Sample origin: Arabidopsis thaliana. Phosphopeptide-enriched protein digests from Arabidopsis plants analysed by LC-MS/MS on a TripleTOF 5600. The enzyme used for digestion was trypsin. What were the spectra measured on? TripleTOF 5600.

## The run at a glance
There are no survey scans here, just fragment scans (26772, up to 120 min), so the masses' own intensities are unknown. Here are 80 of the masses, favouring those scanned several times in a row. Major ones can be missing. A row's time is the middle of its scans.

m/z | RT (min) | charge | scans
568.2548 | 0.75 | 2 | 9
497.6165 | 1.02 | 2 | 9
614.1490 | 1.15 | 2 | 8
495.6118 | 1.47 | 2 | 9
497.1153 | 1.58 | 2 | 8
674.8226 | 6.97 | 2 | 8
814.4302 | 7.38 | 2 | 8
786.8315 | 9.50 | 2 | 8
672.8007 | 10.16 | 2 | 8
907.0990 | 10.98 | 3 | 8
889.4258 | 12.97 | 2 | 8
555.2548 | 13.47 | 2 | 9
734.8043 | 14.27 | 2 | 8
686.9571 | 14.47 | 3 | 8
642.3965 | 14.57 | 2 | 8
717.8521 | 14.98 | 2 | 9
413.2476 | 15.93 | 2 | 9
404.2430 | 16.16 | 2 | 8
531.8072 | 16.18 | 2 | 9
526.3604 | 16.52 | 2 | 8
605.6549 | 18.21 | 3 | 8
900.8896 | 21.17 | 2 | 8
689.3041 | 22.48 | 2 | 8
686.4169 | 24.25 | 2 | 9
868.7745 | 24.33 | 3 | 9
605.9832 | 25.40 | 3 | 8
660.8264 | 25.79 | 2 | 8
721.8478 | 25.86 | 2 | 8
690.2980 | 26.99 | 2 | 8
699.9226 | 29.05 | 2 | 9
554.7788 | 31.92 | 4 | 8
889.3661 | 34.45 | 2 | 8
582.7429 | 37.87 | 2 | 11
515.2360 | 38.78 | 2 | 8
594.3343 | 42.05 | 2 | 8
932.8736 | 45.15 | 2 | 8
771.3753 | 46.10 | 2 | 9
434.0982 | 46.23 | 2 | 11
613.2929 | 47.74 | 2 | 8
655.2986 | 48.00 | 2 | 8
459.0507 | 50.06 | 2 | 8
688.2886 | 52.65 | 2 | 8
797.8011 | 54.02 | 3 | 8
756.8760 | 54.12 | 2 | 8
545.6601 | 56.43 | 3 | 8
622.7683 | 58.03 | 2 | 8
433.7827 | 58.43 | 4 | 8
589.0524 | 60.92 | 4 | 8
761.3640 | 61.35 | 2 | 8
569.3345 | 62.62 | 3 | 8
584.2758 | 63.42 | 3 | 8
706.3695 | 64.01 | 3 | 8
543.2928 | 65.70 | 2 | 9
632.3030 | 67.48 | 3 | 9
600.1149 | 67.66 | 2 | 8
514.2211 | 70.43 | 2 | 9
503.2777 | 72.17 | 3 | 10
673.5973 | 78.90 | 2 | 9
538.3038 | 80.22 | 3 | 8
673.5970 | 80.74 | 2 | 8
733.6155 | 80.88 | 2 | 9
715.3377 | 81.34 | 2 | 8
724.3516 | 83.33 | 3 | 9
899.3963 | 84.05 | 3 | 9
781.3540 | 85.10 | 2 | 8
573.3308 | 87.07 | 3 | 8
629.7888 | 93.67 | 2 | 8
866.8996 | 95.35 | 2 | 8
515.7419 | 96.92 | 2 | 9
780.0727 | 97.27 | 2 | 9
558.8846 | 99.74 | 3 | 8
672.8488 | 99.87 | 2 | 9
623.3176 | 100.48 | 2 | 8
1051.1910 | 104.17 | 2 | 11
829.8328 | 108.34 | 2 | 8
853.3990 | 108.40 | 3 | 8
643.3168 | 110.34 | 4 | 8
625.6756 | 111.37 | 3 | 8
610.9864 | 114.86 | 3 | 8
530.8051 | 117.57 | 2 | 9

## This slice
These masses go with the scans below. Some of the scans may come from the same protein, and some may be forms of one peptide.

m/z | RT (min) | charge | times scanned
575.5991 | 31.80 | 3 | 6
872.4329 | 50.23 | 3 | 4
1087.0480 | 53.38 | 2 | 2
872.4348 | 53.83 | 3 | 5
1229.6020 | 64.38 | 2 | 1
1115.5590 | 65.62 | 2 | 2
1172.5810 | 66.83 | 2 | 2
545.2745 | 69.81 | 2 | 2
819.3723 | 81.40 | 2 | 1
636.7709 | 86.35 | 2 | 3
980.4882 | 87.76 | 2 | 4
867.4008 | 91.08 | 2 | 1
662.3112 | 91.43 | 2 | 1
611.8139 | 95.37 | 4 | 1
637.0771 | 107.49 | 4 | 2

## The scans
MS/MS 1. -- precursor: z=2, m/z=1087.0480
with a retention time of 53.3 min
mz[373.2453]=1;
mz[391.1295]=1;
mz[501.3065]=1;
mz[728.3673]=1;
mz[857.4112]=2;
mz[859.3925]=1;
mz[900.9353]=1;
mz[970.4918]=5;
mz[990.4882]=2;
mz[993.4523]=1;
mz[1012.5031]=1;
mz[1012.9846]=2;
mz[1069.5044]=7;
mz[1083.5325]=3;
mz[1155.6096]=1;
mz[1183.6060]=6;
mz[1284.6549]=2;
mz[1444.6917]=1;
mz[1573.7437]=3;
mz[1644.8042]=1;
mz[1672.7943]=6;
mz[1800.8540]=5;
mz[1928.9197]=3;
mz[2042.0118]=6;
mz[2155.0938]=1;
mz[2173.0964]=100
Peak labels:
y3 373.2453
y4 501.3065
y8 990.4882
b7 728.3673
b8 857.4112
b9 970.4918
b11 1183.6060
b12 1284.6549
b13 1444.6917
b14 1573.7437
b15 1672.7943
b16 1800.8540
b16^2 900.9353
b17 1928.9197
b18 2042.0118
b18-H2O^2 1012.5031
b18-NH3^2 1012.9846
a11 1155.6096
a15 1644.8042
p 2173.0964
int TC(+57.02)E 391.1295
Match: GRDTLGQEINVTC(+57.02)EVQQLL - 99%
From: ATP synthase subunit beta, chloroplastic (atpB, P19366)

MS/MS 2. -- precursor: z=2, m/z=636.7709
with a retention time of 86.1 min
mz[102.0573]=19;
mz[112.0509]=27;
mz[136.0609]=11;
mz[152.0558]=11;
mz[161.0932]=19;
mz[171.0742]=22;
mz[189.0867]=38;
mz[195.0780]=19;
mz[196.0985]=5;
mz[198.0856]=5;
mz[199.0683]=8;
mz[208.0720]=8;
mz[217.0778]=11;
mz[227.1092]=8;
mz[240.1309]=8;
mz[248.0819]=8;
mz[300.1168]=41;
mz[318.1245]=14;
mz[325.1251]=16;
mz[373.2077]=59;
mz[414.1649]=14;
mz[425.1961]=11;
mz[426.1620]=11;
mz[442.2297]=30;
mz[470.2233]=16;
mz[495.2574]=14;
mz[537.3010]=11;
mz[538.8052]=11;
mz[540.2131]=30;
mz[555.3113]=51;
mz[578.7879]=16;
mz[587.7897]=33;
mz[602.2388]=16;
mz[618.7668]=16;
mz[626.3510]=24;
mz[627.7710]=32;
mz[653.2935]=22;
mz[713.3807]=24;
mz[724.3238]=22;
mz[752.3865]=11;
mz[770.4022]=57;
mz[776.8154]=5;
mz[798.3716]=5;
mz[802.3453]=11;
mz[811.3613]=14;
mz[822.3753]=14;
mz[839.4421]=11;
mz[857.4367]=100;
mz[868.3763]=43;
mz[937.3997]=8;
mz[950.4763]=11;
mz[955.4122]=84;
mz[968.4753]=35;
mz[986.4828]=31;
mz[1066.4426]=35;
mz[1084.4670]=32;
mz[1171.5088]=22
Peak labels:
y3 373.2077
y4 540.2131
y5 653.2935
y6 724.3238
y7 811.3613
y8 868.3763
y9 955.4122
y10 1084.4670
y11 1171.5088
b2 189.0867
b3 318.1245
y4-H3PO4 442.2297
y5-H3PO4 555.3113
y6-H3PO4 626.3510
y7-H3PO4 713.3807
y8-H3PO4 770.4022
y9-H3PO4 857.4367
y9-H2O 937.3997
y10-H3PO4 986.4828
y10-H2O 1066.4426
b2-H2O 171.0742
b3-H2O 300.1168
b7-H2O 602.2388
b9-H3PO4 802.3453
a2 161.0932
p-H3PO4^2 587.7897
p-H2O^2 627.7710
Match: TSESGSALS(+79.97)PEK - 99%
From: Neurofilament protein-like protein (At3g05900, F4J9K9)

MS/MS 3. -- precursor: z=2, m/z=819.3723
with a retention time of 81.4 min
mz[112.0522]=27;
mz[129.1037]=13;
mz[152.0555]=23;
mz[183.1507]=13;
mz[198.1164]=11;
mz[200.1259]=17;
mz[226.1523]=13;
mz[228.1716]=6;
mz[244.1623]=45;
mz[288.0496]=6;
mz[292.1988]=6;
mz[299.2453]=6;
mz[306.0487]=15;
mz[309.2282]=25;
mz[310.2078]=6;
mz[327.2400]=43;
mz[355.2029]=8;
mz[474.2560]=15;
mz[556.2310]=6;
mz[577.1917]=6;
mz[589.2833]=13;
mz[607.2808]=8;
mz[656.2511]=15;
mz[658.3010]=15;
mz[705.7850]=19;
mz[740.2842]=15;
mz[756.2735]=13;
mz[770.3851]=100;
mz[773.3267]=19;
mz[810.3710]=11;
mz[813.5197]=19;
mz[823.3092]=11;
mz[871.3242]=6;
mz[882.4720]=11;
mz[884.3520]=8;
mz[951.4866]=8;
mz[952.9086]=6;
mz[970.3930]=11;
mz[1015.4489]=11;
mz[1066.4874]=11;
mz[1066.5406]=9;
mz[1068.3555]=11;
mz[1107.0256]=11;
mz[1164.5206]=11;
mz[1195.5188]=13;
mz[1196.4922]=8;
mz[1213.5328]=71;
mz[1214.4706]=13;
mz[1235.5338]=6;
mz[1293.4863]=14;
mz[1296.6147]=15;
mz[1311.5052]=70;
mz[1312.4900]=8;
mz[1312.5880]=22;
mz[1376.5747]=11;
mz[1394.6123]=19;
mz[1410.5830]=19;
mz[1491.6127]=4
Peak labels:
y2 244.1623
y4 474.2560
y5 589.2833
y6 756.2735
y7 871.3242
y10 1214.4706
y11 1311.5052
y11^2 656.2511
y12 1410.5830
y12^2 705.7850
b2 228.1716
b3 327.2400
b8 882.4720
b13 1491.6127
y1-H2O 129.1037
y3-H2O 355.2029
y6-H3PO4 658.3010
y7-H3PO4 773.3267
y9-H3PO4 1015.4489
y11-H3PO4 1213.5328
y11-H2O 1293.4863
y11-H3PO4^2 607.2808
y12-H3PO4 1312.5880
b3-H2O 309.2282
b3-NH3 310.2078
b9-H3PO4 951.4866
b12-H3PO4 1296.6147
b12-H2O 1376.5747
a3 299.2453
p-H3PO4^2 770.3851
p-H2O^2 810.3710
Match: KVVPTNQDS(+79.97)DTEPK - 99%
From: Neurofilament protein-like protein (At3g05900, F4J9K9)

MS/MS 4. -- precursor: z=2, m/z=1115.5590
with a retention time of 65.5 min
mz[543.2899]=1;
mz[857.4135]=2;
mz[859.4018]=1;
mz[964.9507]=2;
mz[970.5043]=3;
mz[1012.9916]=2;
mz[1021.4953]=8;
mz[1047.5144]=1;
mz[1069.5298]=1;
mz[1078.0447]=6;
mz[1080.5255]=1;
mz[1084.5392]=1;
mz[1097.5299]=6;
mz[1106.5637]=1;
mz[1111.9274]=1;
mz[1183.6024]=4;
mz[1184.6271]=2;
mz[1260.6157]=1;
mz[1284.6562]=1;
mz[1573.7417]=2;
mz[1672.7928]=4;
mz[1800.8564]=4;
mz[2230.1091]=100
Against scan 1, the neutral mass is about 57.02 Da heavier. The peaks in common include scan 1's b8, b9, b11, b12, b14, b15 and b16. Moved by the same mass: scan 1's y8 to 1047.5144 (y9 here).
Peak labels:
y9 1047.5144
y11 1260.6157
b5 543.2899
b8 857.4135
b9 970.5043
b10 1084.5392
b11 1183.6024
b12 1284.6562
b14 1573.7417
b15 1672.7928
b16 1800.8564
b17^2 964.9507
b18^2 1021.4953
b19^2 1078.0447
b18-NH3^2 1012.9916
b19-NH3^2 1069.5298
p-H2O^2 1106.5637
p 2230.1091
Match: GRDTLGQEINVTC(+57.02)EVQQLLG - 99%
From: ATP synthase subunit beta, chloroplastic (atpB, P19366)

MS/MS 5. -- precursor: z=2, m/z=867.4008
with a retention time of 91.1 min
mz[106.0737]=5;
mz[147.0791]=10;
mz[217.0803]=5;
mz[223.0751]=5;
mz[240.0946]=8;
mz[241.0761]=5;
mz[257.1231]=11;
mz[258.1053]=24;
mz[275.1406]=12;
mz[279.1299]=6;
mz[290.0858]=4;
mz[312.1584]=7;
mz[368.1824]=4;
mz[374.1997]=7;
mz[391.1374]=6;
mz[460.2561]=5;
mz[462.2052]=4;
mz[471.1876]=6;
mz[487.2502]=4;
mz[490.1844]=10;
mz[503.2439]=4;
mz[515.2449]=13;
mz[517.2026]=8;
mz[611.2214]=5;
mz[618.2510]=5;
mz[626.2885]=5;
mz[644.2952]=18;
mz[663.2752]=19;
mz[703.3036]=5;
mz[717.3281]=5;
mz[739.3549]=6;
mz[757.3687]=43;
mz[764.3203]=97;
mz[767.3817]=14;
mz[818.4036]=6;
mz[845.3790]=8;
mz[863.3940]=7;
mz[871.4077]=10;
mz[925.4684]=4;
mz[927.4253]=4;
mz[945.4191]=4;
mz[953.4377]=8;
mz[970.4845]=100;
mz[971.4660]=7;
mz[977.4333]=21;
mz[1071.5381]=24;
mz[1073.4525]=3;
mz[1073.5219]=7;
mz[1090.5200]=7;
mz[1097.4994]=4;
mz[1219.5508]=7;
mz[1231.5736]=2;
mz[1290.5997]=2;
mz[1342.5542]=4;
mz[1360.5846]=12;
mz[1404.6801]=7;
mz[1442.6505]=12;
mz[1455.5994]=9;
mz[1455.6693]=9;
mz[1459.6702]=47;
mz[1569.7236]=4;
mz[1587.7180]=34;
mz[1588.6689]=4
Peak labels:
y1 147.0791
y3 374.1997
y4 503.2439
y5 663.2752
y6 764.3203
y7 863.3940
y8 977.4333
y9 1090.5200
y10 1219.5508
b2 217.0803
b5 515.2449
b6 644.2952
b7 757.3687
b8 871.4077
b9 970.4845
b10 1071.5381
b11 1231.5736
b12 1360.5846
b13 1459.6702
b14 1587.7180
y2-H2O 257.1231
y2-NH3 258.1053
y7-H2O 845.3790
b3-H2O 312.1584
b6-H2O 626.2885
b7-H2O 739.3549
b13-NH3 1442.6505
b14-H2O 1569.7236
a5 487.2502
int C(+57.02)EVQ 517.2026
Match: DTLGQEINVTC(+57.02)EVQQ - 99%
From: ATP synthase subunit beta, chloroplastic (atpB, P19366)

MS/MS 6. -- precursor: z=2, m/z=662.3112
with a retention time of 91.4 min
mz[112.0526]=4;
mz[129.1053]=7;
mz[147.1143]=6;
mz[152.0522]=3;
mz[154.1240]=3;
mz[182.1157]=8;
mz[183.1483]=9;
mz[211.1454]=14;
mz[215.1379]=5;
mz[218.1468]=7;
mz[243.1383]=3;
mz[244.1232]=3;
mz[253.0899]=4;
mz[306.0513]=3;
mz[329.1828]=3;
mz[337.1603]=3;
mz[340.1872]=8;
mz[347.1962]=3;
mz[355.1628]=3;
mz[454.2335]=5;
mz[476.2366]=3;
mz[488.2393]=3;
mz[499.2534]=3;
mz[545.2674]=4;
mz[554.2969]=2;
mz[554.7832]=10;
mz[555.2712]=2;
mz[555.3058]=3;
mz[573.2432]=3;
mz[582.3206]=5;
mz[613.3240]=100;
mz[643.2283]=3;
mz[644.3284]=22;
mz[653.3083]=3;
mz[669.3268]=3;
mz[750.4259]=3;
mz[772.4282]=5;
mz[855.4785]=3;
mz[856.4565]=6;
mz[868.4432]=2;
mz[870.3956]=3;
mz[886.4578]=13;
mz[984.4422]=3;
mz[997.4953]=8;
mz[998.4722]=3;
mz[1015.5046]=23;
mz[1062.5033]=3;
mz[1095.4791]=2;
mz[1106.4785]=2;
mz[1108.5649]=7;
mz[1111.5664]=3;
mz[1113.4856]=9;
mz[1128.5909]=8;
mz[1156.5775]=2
Peak labels:
y1 147.1143
y2 218.1468
y3 347.1962
y4 476.2366
y5 643.2283
y7 870.3956
y8 984.4422
y9 1113.4856
b2 211.1454
b3 340.1872
b4 454.2335
b5 582.3206
b9 1106.4785
y3-H2O 329.1828
y5-H3PO4 545.2674
y6-H3PO4 644.3284
y7-H3PO4 772.4282
y8-H3PO4 886.4578
y9-H3PO4 1015.5046
y9-H2O 1095.4791
y10-H3PO4 1128.5909
b7-H3PO4 750.4259
a2 183.1483
p-H3PO4^2 613.3240
p-H2O^2 653.3083
Match: PLENKVS(+79.97)EEAK - 99%
From: Neurofilament protein-like protein (At3g05900, F4J9K9)

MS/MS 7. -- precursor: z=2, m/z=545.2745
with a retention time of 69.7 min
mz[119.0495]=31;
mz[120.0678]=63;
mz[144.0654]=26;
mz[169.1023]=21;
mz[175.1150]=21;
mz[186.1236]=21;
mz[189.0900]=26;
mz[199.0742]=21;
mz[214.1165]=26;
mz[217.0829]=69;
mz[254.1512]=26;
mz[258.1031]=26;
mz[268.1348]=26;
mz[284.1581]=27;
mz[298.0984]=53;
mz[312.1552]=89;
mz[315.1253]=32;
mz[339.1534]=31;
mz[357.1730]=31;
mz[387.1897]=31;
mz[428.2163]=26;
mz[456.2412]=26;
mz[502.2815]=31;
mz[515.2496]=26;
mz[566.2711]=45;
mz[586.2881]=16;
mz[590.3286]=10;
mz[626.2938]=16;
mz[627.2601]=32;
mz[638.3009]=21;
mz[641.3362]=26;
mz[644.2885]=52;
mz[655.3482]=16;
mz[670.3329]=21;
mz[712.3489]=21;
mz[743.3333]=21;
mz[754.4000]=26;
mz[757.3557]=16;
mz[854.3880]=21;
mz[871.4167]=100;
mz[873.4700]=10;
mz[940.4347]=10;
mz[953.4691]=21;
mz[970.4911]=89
Compared with scan 5, this peptide measures about 644.25 Da lighter. The peaks in common include scan 5's b2, b5, b6, b8 and b9. Shifted by that mass: scan 5's y6 to 120.0678 (y1 here).
Peak labels:
y1 120.0678
y8 873.4700
b2 217.0829
b4 387.1897
b5 515.2496
b6 644.2885
b8 871.4167
b9 970.4911
b2-H2O 199.0742
b3-H2O 312.1552
b6-NH3 627.2601
b8-NH3 854.3880
b9-NH3 953.4691
a2 189.0900
int LGQE 428.2163
Match: DTLGQEINVT - 99%
From: ATP synthase subunit beta, chloroplastic (atpB, P19366)

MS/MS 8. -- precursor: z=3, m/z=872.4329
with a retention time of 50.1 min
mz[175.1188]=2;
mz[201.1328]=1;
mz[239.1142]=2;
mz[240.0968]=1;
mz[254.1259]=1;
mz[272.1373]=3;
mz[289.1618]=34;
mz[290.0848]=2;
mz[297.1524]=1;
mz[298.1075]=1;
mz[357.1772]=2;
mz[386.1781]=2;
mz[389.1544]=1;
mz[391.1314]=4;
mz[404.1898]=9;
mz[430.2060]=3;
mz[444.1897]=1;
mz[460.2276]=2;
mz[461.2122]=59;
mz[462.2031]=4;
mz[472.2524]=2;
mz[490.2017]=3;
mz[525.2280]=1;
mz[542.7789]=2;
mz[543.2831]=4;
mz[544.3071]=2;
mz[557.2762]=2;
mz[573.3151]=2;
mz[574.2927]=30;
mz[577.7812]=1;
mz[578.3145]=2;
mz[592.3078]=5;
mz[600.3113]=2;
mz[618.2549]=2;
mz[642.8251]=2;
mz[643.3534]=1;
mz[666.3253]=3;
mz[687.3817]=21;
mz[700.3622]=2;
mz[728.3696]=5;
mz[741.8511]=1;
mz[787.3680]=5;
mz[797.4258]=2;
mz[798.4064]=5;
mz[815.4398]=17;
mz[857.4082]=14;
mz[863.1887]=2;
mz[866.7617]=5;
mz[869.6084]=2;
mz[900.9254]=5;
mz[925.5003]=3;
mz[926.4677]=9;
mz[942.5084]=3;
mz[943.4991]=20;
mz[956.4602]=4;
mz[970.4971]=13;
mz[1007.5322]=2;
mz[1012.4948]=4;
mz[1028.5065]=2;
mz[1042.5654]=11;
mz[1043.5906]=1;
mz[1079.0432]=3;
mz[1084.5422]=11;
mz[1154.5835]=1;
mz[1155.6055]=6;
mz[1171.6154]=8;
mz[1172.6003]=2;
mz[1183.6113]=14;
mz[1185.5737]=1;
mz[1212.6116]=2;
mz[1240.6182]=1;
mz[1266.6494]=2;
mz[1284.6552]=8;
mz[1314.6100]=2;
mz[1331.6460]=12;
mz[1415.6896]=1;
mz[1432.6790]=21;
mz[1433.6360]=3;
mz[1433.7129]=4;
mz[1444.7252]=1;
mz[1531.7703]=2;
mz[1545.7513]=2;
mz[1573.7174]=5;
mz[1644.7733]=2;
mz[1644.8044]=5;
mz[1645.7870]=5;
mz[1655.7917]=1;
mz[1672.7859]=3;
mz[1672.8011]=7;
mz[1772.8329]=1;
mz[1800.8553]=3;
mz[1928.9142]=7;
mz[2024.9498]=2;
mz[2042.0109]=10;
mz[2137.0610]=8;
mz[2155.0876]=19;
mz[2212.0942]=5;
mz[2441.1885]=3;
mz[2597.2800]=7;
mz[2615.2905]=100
Against scan 4, the neutral mass is about 385.17 Da heavier. Recurring here: that scan's b8, b9, b10, b11, b12, b14, b15 and b16. Moved by the same mass: that scan's y9 to 1432.6790 (y12 here), y11 to 1645.7870 (y14 here).
Peak labels:
y1 175.1188
y2 289.1618
y3 404.1898
y4 461.2122
y5 574.2927
y6 687.3817
y7 815.4398
y8 943.4991
y8^2 472.2524
y9 1042.5654
y10 1171.6154
y11 1331.6460
y11^2 666.3253
y12 1432.6790
y13 1531.7703
y14 1645.7870
b4 430.2060
b5 543.2831
b6 600.3113
b7 728.3696
b8 857.4082
b9 970.4971
b10 1084.5422
b10^2 542.7789
b11 1183.6113
b11^2 592.3078
b12 1284.6552
b12^2 642.8251
b14 1573.7174
b14^2 787.3680
b15 1672.8011
b16 1800.8553
b16^2 900.9254
b17 1928.9142
b18 2042.0109
b19 2155.0876
b20 2212.0942
b22 2441.1885
y2-NH3 272.1373
y3-H2O 386.1781
y4-NH3 444.1897
y5-NH3 557.2762
y7-NH3 798.4064
y8-NH3 926.4677
y10-NH3 1154.5835
y11-NH3 1314.6100
y18-NH3^2 1028.5065
b12-H2O 1266.6494
b15-NH3 1655.7917
b17-NH3^2 956.4602
b18-NH3 2024.9498
b18-H2O^2 1012.4948
b19-H2O 2137.0610
a9 942.5084
a15 1644.8044
p-NH3^3 866.7617
p 2615.2905
int EIN 357.1772
int TC(+57.02)E 391.1314
Match: GRDTLGQEINVTC(+57.02)EVQQLLGN(+0.98)NR - 98%
From: ATP synthase subunit beta, chloroplastic (atpB, P19366)

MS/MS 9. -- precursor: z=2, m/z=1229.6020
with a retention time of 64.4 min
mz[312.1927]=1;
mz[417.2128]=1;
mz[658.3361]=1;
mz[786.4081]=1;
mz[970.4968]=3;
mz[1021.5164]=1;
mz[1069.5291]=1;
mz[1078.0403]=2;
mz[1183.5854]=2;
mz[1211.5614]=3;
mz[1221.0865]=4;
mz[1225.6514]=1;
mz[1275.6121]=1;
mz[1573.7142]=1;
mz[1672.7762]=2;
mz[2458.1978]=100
Relative to scan 4, the neutral mass is about 228.09 Da heavier. Recurring here: scan 4's b9, b11, b14, b15, b18^2 and b19^2. Shifted by that mass: that scan's y9 to 1275.6121 (y11 here).
Peak labels:
y4 417.2128
y7 786.4081
y11 1275.6121
b9 970.4968
b11 1183.5854
b14 1573.7142
b15 1672.7762
b18^2 1021.5164
b19^2 1078.0403
b19-NH3^2 1069.5291
p-NH3^2 1221.0865
p 2458.1978
Match: GRDTLGQEINVTC(+57.02)EVQQLLGNN - 90%
From: ATP synthase subunit beta, chloroplastic (atpB, P19366)

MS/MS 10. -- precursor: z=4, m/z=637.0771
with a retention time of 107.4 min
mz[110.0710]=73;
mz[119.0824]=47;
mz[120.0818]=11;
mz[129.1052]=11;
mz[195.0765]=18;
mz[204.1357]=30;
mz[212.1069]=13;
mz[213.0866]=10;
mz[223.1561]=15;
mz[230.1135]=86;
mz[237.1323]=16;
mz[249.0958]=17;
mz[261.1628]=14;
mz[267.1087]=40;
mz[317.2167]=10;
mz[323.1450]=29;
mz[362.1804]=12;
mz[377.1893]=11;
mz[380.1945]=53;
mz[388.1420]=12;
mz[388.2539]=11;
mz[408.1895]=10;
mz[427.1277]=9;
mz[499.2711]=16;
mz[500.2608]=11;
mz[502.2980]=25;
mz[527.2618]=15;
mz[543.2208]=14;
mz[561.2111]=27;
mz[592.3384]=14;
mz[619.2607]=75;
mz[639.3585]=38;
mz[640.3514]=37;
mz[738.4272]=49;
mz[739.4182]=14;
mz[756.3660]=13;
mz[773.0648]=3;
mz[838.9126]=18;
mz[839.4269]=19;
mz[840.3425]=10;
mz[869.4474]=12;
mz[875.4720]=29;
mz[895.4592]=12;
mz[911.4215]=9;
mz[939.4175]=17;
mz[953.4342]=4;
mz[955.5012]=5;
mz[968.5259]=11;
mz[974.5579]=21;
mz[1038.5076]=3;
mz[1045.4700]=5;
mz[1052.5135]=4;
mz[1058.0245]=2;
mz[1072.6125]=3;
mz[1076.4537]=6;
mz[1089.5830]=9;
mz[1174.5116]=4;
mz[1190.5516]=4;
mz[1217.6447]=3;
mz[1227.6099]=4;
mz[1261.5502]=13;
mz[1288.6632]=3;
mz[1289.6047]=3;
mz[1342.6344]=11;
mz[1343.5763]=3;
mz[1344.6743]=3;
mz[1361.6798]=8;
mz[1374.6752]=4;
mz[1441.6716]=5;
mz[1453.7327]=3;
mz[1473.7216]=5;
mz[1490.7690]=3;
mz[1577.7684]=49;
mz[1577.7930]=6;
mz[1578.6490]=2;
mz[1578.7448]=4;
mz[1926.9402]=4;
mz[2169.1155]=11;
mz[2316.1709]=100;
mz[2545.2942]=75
Peak labels:
y2 204.1357
y3 317.2167
y4 388.2539
y5 502.2980
y6 639.3585
y7 738.4272
y8 875.4720
y9 974.5579
y10 1089.5830
y11 1217.6447
y13 1361.6798
y15 1577.7684
y16^2 838.9126
y17^2 895.4592
y18 1926.9402
y20 2169.1155
y21 2316.1709
b2 230.1135
b3 377.1893
b6 756.3660
b7 869.4474
b8 968.5259
y13-NH3 1344.6743
y14-NH3 1473.7216
b2-H2O 212.1069
b2-NH3 213.0866
b9-NH3 1038.5076
p 2545.2942
int VH 237.1323
int EH-H2O 249.0958
int EH 267.1087
int HNA 323.1450
int LEH-H2O 362.1804
int LEH 380.1945
int FLEH 527.2618
immonium H 110.0710
immonium F 120.0818
Match: TQFLEHLVSEGSQDVHVHNALGK - 99%
From: Clathrin heavy chain 1 (CHC1, Q0WNJ6) (or a close relative)

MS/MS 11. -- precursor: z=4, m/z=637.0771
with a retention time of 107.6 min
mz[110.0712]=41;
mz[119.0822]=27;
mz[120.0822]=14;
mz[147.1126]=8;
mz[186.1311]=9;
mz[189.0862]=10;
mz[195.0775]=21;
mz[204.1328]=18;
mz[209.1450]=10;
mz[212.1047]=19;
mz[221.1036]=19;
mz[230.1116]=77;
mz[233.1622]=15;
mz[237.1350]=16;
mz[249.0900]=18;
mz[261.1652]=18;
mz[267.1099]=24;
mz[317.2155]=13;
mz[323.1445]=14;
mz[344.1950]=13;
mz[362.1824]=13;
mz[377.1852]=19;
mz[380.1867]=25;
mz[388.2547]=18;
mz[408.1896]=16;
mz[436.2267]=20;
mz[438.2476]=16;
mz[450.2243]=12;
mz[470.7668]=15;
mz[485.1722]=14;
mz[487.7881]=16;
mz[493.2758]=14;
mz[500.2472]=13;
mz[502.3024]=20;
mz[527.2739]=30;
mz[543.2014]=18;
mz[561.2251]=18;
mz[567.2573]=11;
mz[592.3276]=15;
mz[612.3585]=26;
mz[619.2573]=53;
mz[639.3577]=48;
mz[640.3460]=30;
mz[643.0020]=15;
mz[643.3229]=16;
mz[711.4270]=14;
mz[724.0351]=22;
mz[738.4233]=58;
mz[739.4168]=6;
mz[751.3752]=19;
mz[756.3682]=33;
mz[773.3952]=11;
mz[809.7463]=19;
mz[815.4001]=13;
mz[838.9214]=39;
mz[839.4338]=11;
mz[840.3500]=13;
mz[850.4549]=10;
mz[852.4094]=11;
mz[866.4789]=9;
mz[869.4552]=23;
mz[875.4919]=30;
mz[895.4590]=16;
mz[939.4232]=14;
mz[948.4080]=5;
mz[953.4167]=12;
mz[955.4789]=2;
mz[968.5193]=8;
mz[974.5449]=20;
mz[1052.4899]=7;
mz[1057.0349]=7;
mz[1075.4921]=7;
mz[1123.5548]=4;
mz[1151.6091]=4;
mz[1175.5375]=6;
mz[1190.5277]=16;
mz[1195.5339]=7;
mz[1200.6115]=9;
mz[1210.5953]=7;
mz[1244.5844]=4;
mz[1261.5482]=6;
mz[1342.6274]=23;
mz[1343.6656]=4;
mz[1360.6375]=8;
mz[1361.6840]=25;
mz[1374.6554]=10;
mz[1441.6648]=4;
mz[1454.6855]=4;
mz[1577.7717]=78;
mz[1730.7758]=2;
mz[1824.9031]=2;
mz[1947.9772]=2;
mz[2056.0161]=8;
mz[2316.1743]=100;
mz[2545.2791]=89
The same precursor as scan 10 and at about the same time. Shared peaks include that scan's y7, y8, y9, y13, y15, y16^2, y17^2 and y21.
Peak labels:
y1 147.1126
y2 204.1328
y3 317.2155
y4 388.2547
y5 502.3024
y6 639.3577
y7 738.4233
y8 875.4919
y8^2 438.2476
y9 974.5449
y9^2 487.7881
y13 1361.6840
y15 1577.7717
y16^2 838.9214
y17^2 895.4590
y18^3 643.0020
y19 2056.0161
y21 2316.1743
y22^3 815.4001
b2 230.1116
b3 377.1852
b6 756.3682
b7 869.4552
b8 968.5193
y11-NH3 1200.6115
y13-H2O 1343.6656
y18-NH3^2 955.4789
b2-H2O 212.1047
b7-NH3 852.4094
p 2545.2791
int VH 237.1350
int EH 267.1099
int HNA 323.1445
int HNAL 436.2267
int LEHL 493.2758
immonium H 110.0712
immonium F 120.0822
Match: TQFLEHLVSEGSQDVHVHNALGK - 99%
From: Clathrin heavy chain 1 (CHC1, Q0WNJ6) (or a close relative)

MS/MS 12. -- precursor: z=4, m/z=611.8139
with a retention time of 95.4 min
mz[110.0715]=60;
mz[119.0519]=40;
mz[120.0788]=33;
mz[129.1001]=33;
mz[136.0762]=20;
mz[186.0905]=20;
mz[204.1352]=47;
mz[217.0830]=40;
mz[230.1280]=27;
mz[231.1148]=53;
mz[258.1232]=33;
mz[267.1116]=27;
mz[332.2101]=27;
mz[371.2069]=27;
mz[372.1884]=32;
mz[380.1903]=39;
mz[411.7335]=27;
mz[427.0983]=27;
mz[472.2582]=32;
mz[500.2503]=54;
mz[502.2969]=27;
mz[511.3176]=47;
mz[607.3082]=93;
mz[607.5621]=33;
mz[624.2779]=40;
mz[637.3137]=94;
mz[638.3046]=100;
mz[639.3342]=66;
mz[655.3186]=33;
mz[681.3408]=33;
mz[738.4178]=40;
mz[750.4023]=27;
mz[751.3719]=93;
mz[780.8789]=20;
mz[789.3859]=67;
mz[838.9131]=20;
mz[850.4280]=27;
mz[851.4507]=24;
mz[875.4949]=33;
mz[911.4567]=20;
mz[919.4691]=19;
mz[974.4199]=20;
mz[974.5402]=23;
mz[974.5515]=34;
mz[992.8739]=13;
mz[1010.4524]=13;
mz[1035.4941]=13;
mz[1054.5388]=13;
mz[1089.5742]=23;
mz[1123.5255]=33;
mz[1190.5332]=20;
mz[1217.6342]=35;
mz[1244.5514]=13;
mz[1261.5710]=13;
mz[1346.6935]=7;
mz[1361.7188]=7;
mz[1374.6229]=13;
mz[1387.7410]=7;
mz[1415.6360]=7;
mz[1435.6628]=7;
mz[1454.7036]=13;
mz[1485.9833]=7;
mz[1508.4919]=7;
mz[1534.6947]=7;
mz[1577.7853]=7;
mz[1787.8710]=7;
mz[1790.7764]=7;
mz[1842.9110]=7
Against scan 10, this peptide measures about 101.05 Da lighter. Recurring here: that scan's y2, y5, y7, y9, y10, y11, y15 and y16^2. Moved by the same mass: scan 10's b6 to 655.3186 (b5 here).
Peak labels:
y2 204.1352
y5 502.2969
y7 738.4178
y8 875.4949
y9 974.5515
y10 1089.5742
y11 1217.6342
y13 1361.7188
y13^2 681.3408
y15 1577.7853
y15^2 789.3859
y16^2 838.9131
b5 655.3186
y15-NH3^2 780.8789
b2-H2O 258.1232
b3-H2O 371.2069
b3-NH3 372.1884
b4-H2O 500.2503
b5-H2O 637.3137
b5-NH3 638.3046
b6-H2O 750.4023
b6-NH3 751.3719
b10-NH3 1123.5255
b16-H2O 1787.8710
p-H2O^4 607.3082
p-NH3^4 607.5621
int SE 217.0830
int LEH 380.1903
immonium H 110.0715
immonium F 120.0788
Match: QFLEHLVSEGSQDVHVHNALGK - 99%
From: Clathrin heavy chain 1 (CHC1, Q0WNJ6) (or a close relative)

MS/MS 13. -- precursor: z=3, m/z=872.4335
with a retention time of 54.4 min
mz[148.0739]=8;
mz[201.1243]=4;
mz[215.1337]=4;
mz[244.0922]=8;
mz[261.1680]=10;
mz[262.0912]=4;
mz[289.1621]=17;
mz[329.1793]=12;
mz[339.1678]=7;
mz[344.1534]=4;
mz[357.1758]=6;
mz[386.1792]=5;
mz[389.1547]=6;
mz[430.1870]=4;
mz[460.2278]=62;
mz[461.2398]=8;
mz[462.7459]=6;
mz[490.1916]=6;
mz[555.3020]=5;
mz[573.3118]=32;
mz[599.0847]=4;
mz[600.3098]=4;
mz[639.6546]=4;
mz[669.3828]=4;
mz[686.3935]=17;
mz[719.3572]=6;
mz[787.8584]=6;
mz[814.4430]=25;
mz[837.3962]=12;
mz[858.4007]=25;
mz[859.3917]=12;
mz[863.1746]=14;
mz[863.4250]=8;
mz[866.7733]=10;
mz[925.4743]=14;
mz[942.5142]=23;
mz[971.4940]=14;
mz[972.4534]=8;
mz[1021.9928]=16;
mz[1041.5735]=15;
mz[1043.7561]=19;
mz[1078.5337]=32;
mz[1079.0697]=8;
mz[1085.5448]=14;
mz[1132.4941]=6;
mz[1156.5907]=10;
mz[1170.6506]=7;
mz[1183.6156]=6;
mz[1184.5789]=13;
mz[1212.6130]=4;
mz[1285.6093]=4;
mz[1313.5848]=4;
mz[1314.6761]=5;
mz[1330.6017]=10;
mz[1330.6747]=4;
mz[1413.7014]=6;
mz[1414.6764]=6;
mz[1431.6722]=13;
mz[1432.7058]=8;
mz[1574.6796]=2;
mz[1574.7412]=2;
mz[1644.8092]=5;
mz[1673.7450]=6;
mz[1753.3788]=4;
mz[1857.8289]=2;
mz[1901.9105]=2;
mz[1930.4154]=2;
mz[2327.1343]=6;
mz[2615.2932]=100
Peak labels:
y2 289.1621
y4 460.2278
y5 573.3118
y6 686.3935
y7 814.4430
y8 942.5142
y9 1041.5735
y11 1330.6747
y14 1644.8092
b6 600.3098
b8 858.4007
b9 971.4940
b11 1184.5789
b14^2 787.8584
b15^2 837.3962
b18^2 1021.9928
b19^2 1078.5337
b21 2327.1343
y3-NH3 386.1792
y8-NH3 925.4743
y12-H2O 1413.7014
y12-NH3 1414.6764
a11 1156.5907
p 2615.2932
int VT 201.1243
int EIN-H2O 339.1678
int EIN 357.1758
Match: GRDTLGQ(+0.98)EINVTC(+57.02)EVQQLLGNNR - 95%
From: ATP synthase subunit beta, chloroplastic (atpB, P19366)

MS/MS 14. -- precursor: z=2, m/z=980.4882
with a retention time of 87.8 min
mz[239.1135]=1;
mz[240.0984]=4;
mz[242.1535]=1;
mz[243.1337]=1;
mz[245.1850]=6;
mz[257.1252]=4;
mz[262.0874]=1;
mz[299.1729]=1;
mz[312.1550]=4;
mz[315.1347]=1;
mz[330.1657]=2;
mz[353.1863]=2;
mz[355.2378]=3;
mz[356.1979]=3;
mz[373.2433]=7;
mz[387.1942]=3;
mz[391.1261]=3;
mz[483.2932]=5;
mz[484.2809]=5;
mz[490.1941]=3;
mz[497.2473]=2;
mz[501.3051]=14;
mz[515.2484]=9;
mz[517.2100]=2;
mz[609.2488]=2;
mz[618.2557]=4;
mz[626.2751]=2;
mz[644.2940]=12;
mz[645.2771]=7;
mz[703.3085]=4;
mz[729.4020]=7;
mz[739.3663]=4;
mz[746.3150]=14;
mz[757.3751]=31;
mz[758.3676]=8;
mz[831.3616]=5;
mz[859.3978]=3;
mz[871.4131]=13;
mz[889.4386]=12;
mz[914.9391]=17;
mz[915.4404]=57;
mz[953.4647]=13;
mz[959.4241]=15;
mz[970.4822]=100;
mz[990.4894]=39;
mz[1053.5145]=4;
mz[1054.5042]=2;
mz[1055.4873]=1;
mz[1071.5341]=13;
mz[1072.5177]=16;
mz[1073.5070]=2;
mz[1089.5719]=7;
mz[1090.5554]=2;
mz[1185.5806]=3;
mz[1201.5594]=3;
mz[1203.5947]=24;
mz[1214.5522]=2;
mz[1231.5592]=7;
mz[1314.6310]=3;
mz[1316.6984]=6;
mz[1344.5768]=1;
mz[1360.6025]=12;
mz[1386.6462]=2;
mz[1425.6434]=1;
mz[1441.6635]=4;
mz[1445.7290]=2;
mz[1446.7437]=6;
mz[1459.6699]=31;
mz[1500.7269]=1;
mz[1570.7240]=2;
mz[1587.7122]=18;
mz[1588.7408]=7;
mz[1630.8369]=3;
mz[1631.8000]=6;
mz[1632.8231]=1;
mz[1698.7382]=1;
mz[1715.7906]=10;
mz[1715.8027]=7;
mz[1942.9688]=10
Relative to scan 1, the neutral mass is about 213.12 Da lighter. The peaks in common include that scan's y3, y4 and y8. Shifted by that mass: scan 1's b7 to 515.2484 (b5 here), b8 to 644.2940 (b6 here), b9 to 757.3751 (b7 here), b11 to 970.4822 (b9 here), b12 to 1071.5341 (b10 here).
Peak labels:
y2 245.1850
y3 373.2433
y4 501.3051
y6 729.4020
y7 889.4386
y8 990.4894
y9 1089.5719
y10 1203.5947
y11 1316.6984
y12 1445.7290
y14 1630.8369
b3 330.1657
b4 387.1942
b5 515.2484
b6 644.2940
b7 757.3751
b8 871.4131
b9 970.4822
b10 1071.5341
b11 1231.5592
b12 1360.6025
b13 1459.6699
b14 1587.7122
b15 1715.7906
y4-H2O 483.2932
y4-NH3 484.2809
y9-NH3 1072.5177
y10-H2O 1185.5806
b3-H2O 312.1550
b6-H2O 626.2751
b7-H2O 739.3663
b9-NH3 953.4647
b10-H2O 1053.5145
b10-NH3 1054.5042
b11-NH3 1214.5522
b13-H2O 1441.6635
b14-NH3 1570.7240
b15-NH3 1698.7382
int EI 243.1337
int QQ 257.1252
int TC(+57.02) 262.0874
int LGQ 299.1729
int TC(+57.02)E 391.1261
int VTC(+57.02)E 490.1941
int C(+57.02)EVQ 517.2100
Match: DTLGQEINVTC(+57.02)EVQQLL - 99%
From: ATP synthase subunit beta, chloroplastic (atpB, P19366)

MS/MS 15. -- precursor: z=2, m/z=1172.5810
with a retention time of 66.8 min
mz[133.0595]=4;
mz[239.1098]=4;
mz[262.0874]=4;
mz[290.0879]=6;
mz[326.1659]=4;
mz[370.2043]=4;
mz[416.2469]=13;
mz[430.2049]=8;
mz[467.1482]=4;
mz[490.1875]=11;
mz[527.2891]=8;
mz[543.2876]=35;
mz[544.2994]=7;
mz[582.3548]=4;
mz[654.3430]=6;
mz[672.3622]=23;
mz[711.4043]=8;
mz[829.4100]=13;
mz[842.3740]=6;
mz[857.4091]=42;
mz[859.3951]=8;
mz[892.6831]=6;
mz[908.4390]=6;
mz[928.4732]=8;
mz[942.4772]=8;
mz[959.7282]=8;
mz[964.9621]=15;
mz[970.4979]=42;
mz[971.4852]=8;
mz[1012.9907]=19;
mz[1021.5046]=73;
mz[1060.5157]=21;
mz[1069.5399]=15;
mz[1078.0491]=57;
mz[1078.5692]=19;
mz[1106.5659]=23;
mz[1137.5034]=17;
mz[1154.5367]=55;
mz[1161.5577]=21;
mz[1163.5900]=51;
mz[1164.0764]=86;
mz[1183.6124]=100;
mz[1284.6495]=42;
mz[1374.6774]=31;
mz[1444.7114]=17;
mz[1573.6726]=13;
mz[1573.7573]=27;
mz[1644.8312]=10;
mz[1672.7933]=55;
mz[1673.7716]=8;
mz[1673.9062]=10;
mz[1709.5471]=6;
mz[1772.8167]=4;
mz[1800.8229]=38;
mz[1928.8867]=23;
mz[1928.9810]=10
Against scan 9, the neutral mass is about 114.04 Da lighter. Recurring here: that scan's b9, b15, b18^2 and b19^2. Moved by the same mass: that scan's y7 to 672.3622 (y6 here), y11 to 1161.5577 (y10 here).
Peak labels:
y1 133.0595
y4 416.2469
y5 544.2994
y6 672.3622
y9 1060.5157
y10 1161.5577
y12 1374.6774
b4 430.2049
b5 543.2876
b8 857.4091
b9 970.4979
b11 1183.6124
b12 1284.6495
b13 1444.7114
b14 1573.7573
b15 1672.7933
b16 1800.8229
b17 1928.8867
b17^2 964.9621
b18^2 1021.5046
b19^2 1078.0491
b20^2 1106.5659
y5-NH3 527.2891
b18-NH3^2 1012.9907
b19-NH3^2 1069.5399
p-H2O^2 1163.5900
p-NH3^2 1164.0764
int TC(+57.02) 262.0874
Match: GRDTLGQEINVTC(+57.02)EVQQLLGN - 99%
From: ATP synthase subunit beta, chloroplastic (atpB, P19366)

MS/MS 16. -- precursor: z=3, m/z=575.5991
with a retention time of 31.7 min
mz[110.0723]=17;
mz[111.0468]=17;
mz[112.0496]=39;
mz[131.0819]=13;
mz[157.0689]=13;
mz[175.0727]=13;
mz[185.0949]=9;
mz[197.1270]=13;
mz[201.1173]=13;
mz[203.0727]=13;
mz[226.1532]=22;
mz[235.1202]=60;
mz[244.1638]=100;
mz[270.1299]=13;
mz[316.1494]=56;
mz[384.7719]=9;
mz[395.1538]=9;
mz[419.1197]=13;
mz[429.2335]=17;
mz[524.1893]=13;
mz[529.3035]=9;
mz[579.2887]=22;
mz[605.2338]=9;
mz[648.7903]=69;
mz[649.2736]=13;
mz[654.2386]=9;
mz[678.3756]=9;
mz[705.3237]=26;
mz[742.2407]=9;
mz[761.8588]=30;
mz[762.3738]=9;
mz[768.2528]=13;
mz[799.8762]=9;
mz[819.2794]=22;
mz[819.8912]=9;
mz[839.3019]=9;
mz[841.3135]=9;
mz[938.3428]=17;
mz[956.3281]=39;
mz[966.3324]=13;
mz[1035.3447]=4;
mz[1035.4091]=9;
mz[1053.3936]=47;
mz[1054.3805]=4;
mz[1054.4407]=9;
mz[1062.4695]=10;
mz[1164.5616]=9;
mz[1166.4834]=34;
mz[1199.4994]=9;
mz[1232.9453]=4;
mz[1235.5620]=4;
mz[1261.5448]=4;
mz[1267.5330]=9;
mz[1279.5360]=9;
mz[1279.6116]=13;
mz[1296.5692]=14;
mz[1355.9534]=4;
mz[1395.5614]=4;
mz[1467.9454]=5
Peak labels:
y2 244.1638
y5 529.3035
y10 1199.4994
y11 1296.5692
y11^2 648.7903
y12^2 705.3237
y13^2 761.8588
b3 316.1494
b4 429.2335
b11 1267.5330
y2-H2O 226.1532
y11-NH3 1279.5360
a2 175.0727
int PHC(+57.02)E 524.1893
immonium H 110.0723
Match: SDILPHC(+57.02)EEDAVDPK - 99%
From: Chloroplast stem-loop binding protein of 41 kDa b, chloroplastic (CSP41B, Q9SA52)

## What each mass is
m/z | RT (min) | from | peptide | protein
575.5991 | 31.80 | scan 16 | SDILPHC(+57.02)EEDAVDPK | CSP41B
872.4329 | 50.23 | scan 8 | GRDTLGQEINVTC(+57.02)EVQQLLGN(+0.98)NR | atpB
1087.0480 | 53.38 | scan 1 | GRDTLGQEINVTC(+57.02)EVQQLL | atpB
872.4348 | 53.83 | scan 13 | GRDTLGQ(+0.98)EINVTC(+57.02)EVQQLLGNNR | atpB
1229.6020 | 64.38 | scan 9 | GRDTLGQEINVTC(+57.02)EVQQLLGNN | atpB
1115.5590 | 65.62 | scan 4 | GRDTLGQEINVTC(+57.02)EVQQLLG | atpB
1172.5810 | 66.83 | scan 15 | GRDTLGQEINVTC(+57.02)EVQQLLGN | atpB
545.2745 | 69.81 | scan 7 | DTLGQEINVT | atpB
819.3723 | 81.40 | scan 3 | KVVPTNQDS(+79.97)DTEPK | Neurofilament protein-like protein (F4J9K9)
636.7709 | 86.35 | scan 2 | TSESGSALS(+79.97)PEK | Neurofilament protein-like protein (F4J9K9)
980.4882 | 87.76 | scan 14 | DTLGQEINVTC(+57.02)EVQQLL | atpB
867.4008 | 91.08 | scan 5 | DTLGQEINVTC(+57.02)EVQQ | atpB
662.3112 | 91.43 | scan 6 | PLENKVS(+79.97)EEAK | Neurofilament protein-like protein (F4J9K9)
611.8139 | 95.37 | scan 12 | QFLEHLVSEGSQDVHVHNALGK | CHC1 (or a close relative)
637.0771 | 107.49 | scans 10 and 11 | TQFLEHLVSEGSQDVHVHNALGK | CHC1 (or a close relative)

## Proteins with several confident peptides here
- Scans 1, 4, 5, 7, 8, 9, 13, 14 and 15: 8 peptides of ATP synthase subunit beta, chloroplastic (atpB, P19366). These scans cover residues 51-73 of its 498 residues.
- Scans 2, 3 and 6: 3 peptides of Neurofilament protein-like protein (At3g05900, F4J9K9). These scans cover residues 16-26 and 481-505 of its 673 residues.
- Scans 10, 11 and 12: 2 peptides of Clathrin heavy chain 1 (CHC1, Q0WNJ6). These scans cover residues 873-895 of its 1705 residues. Each could also come from a close relative.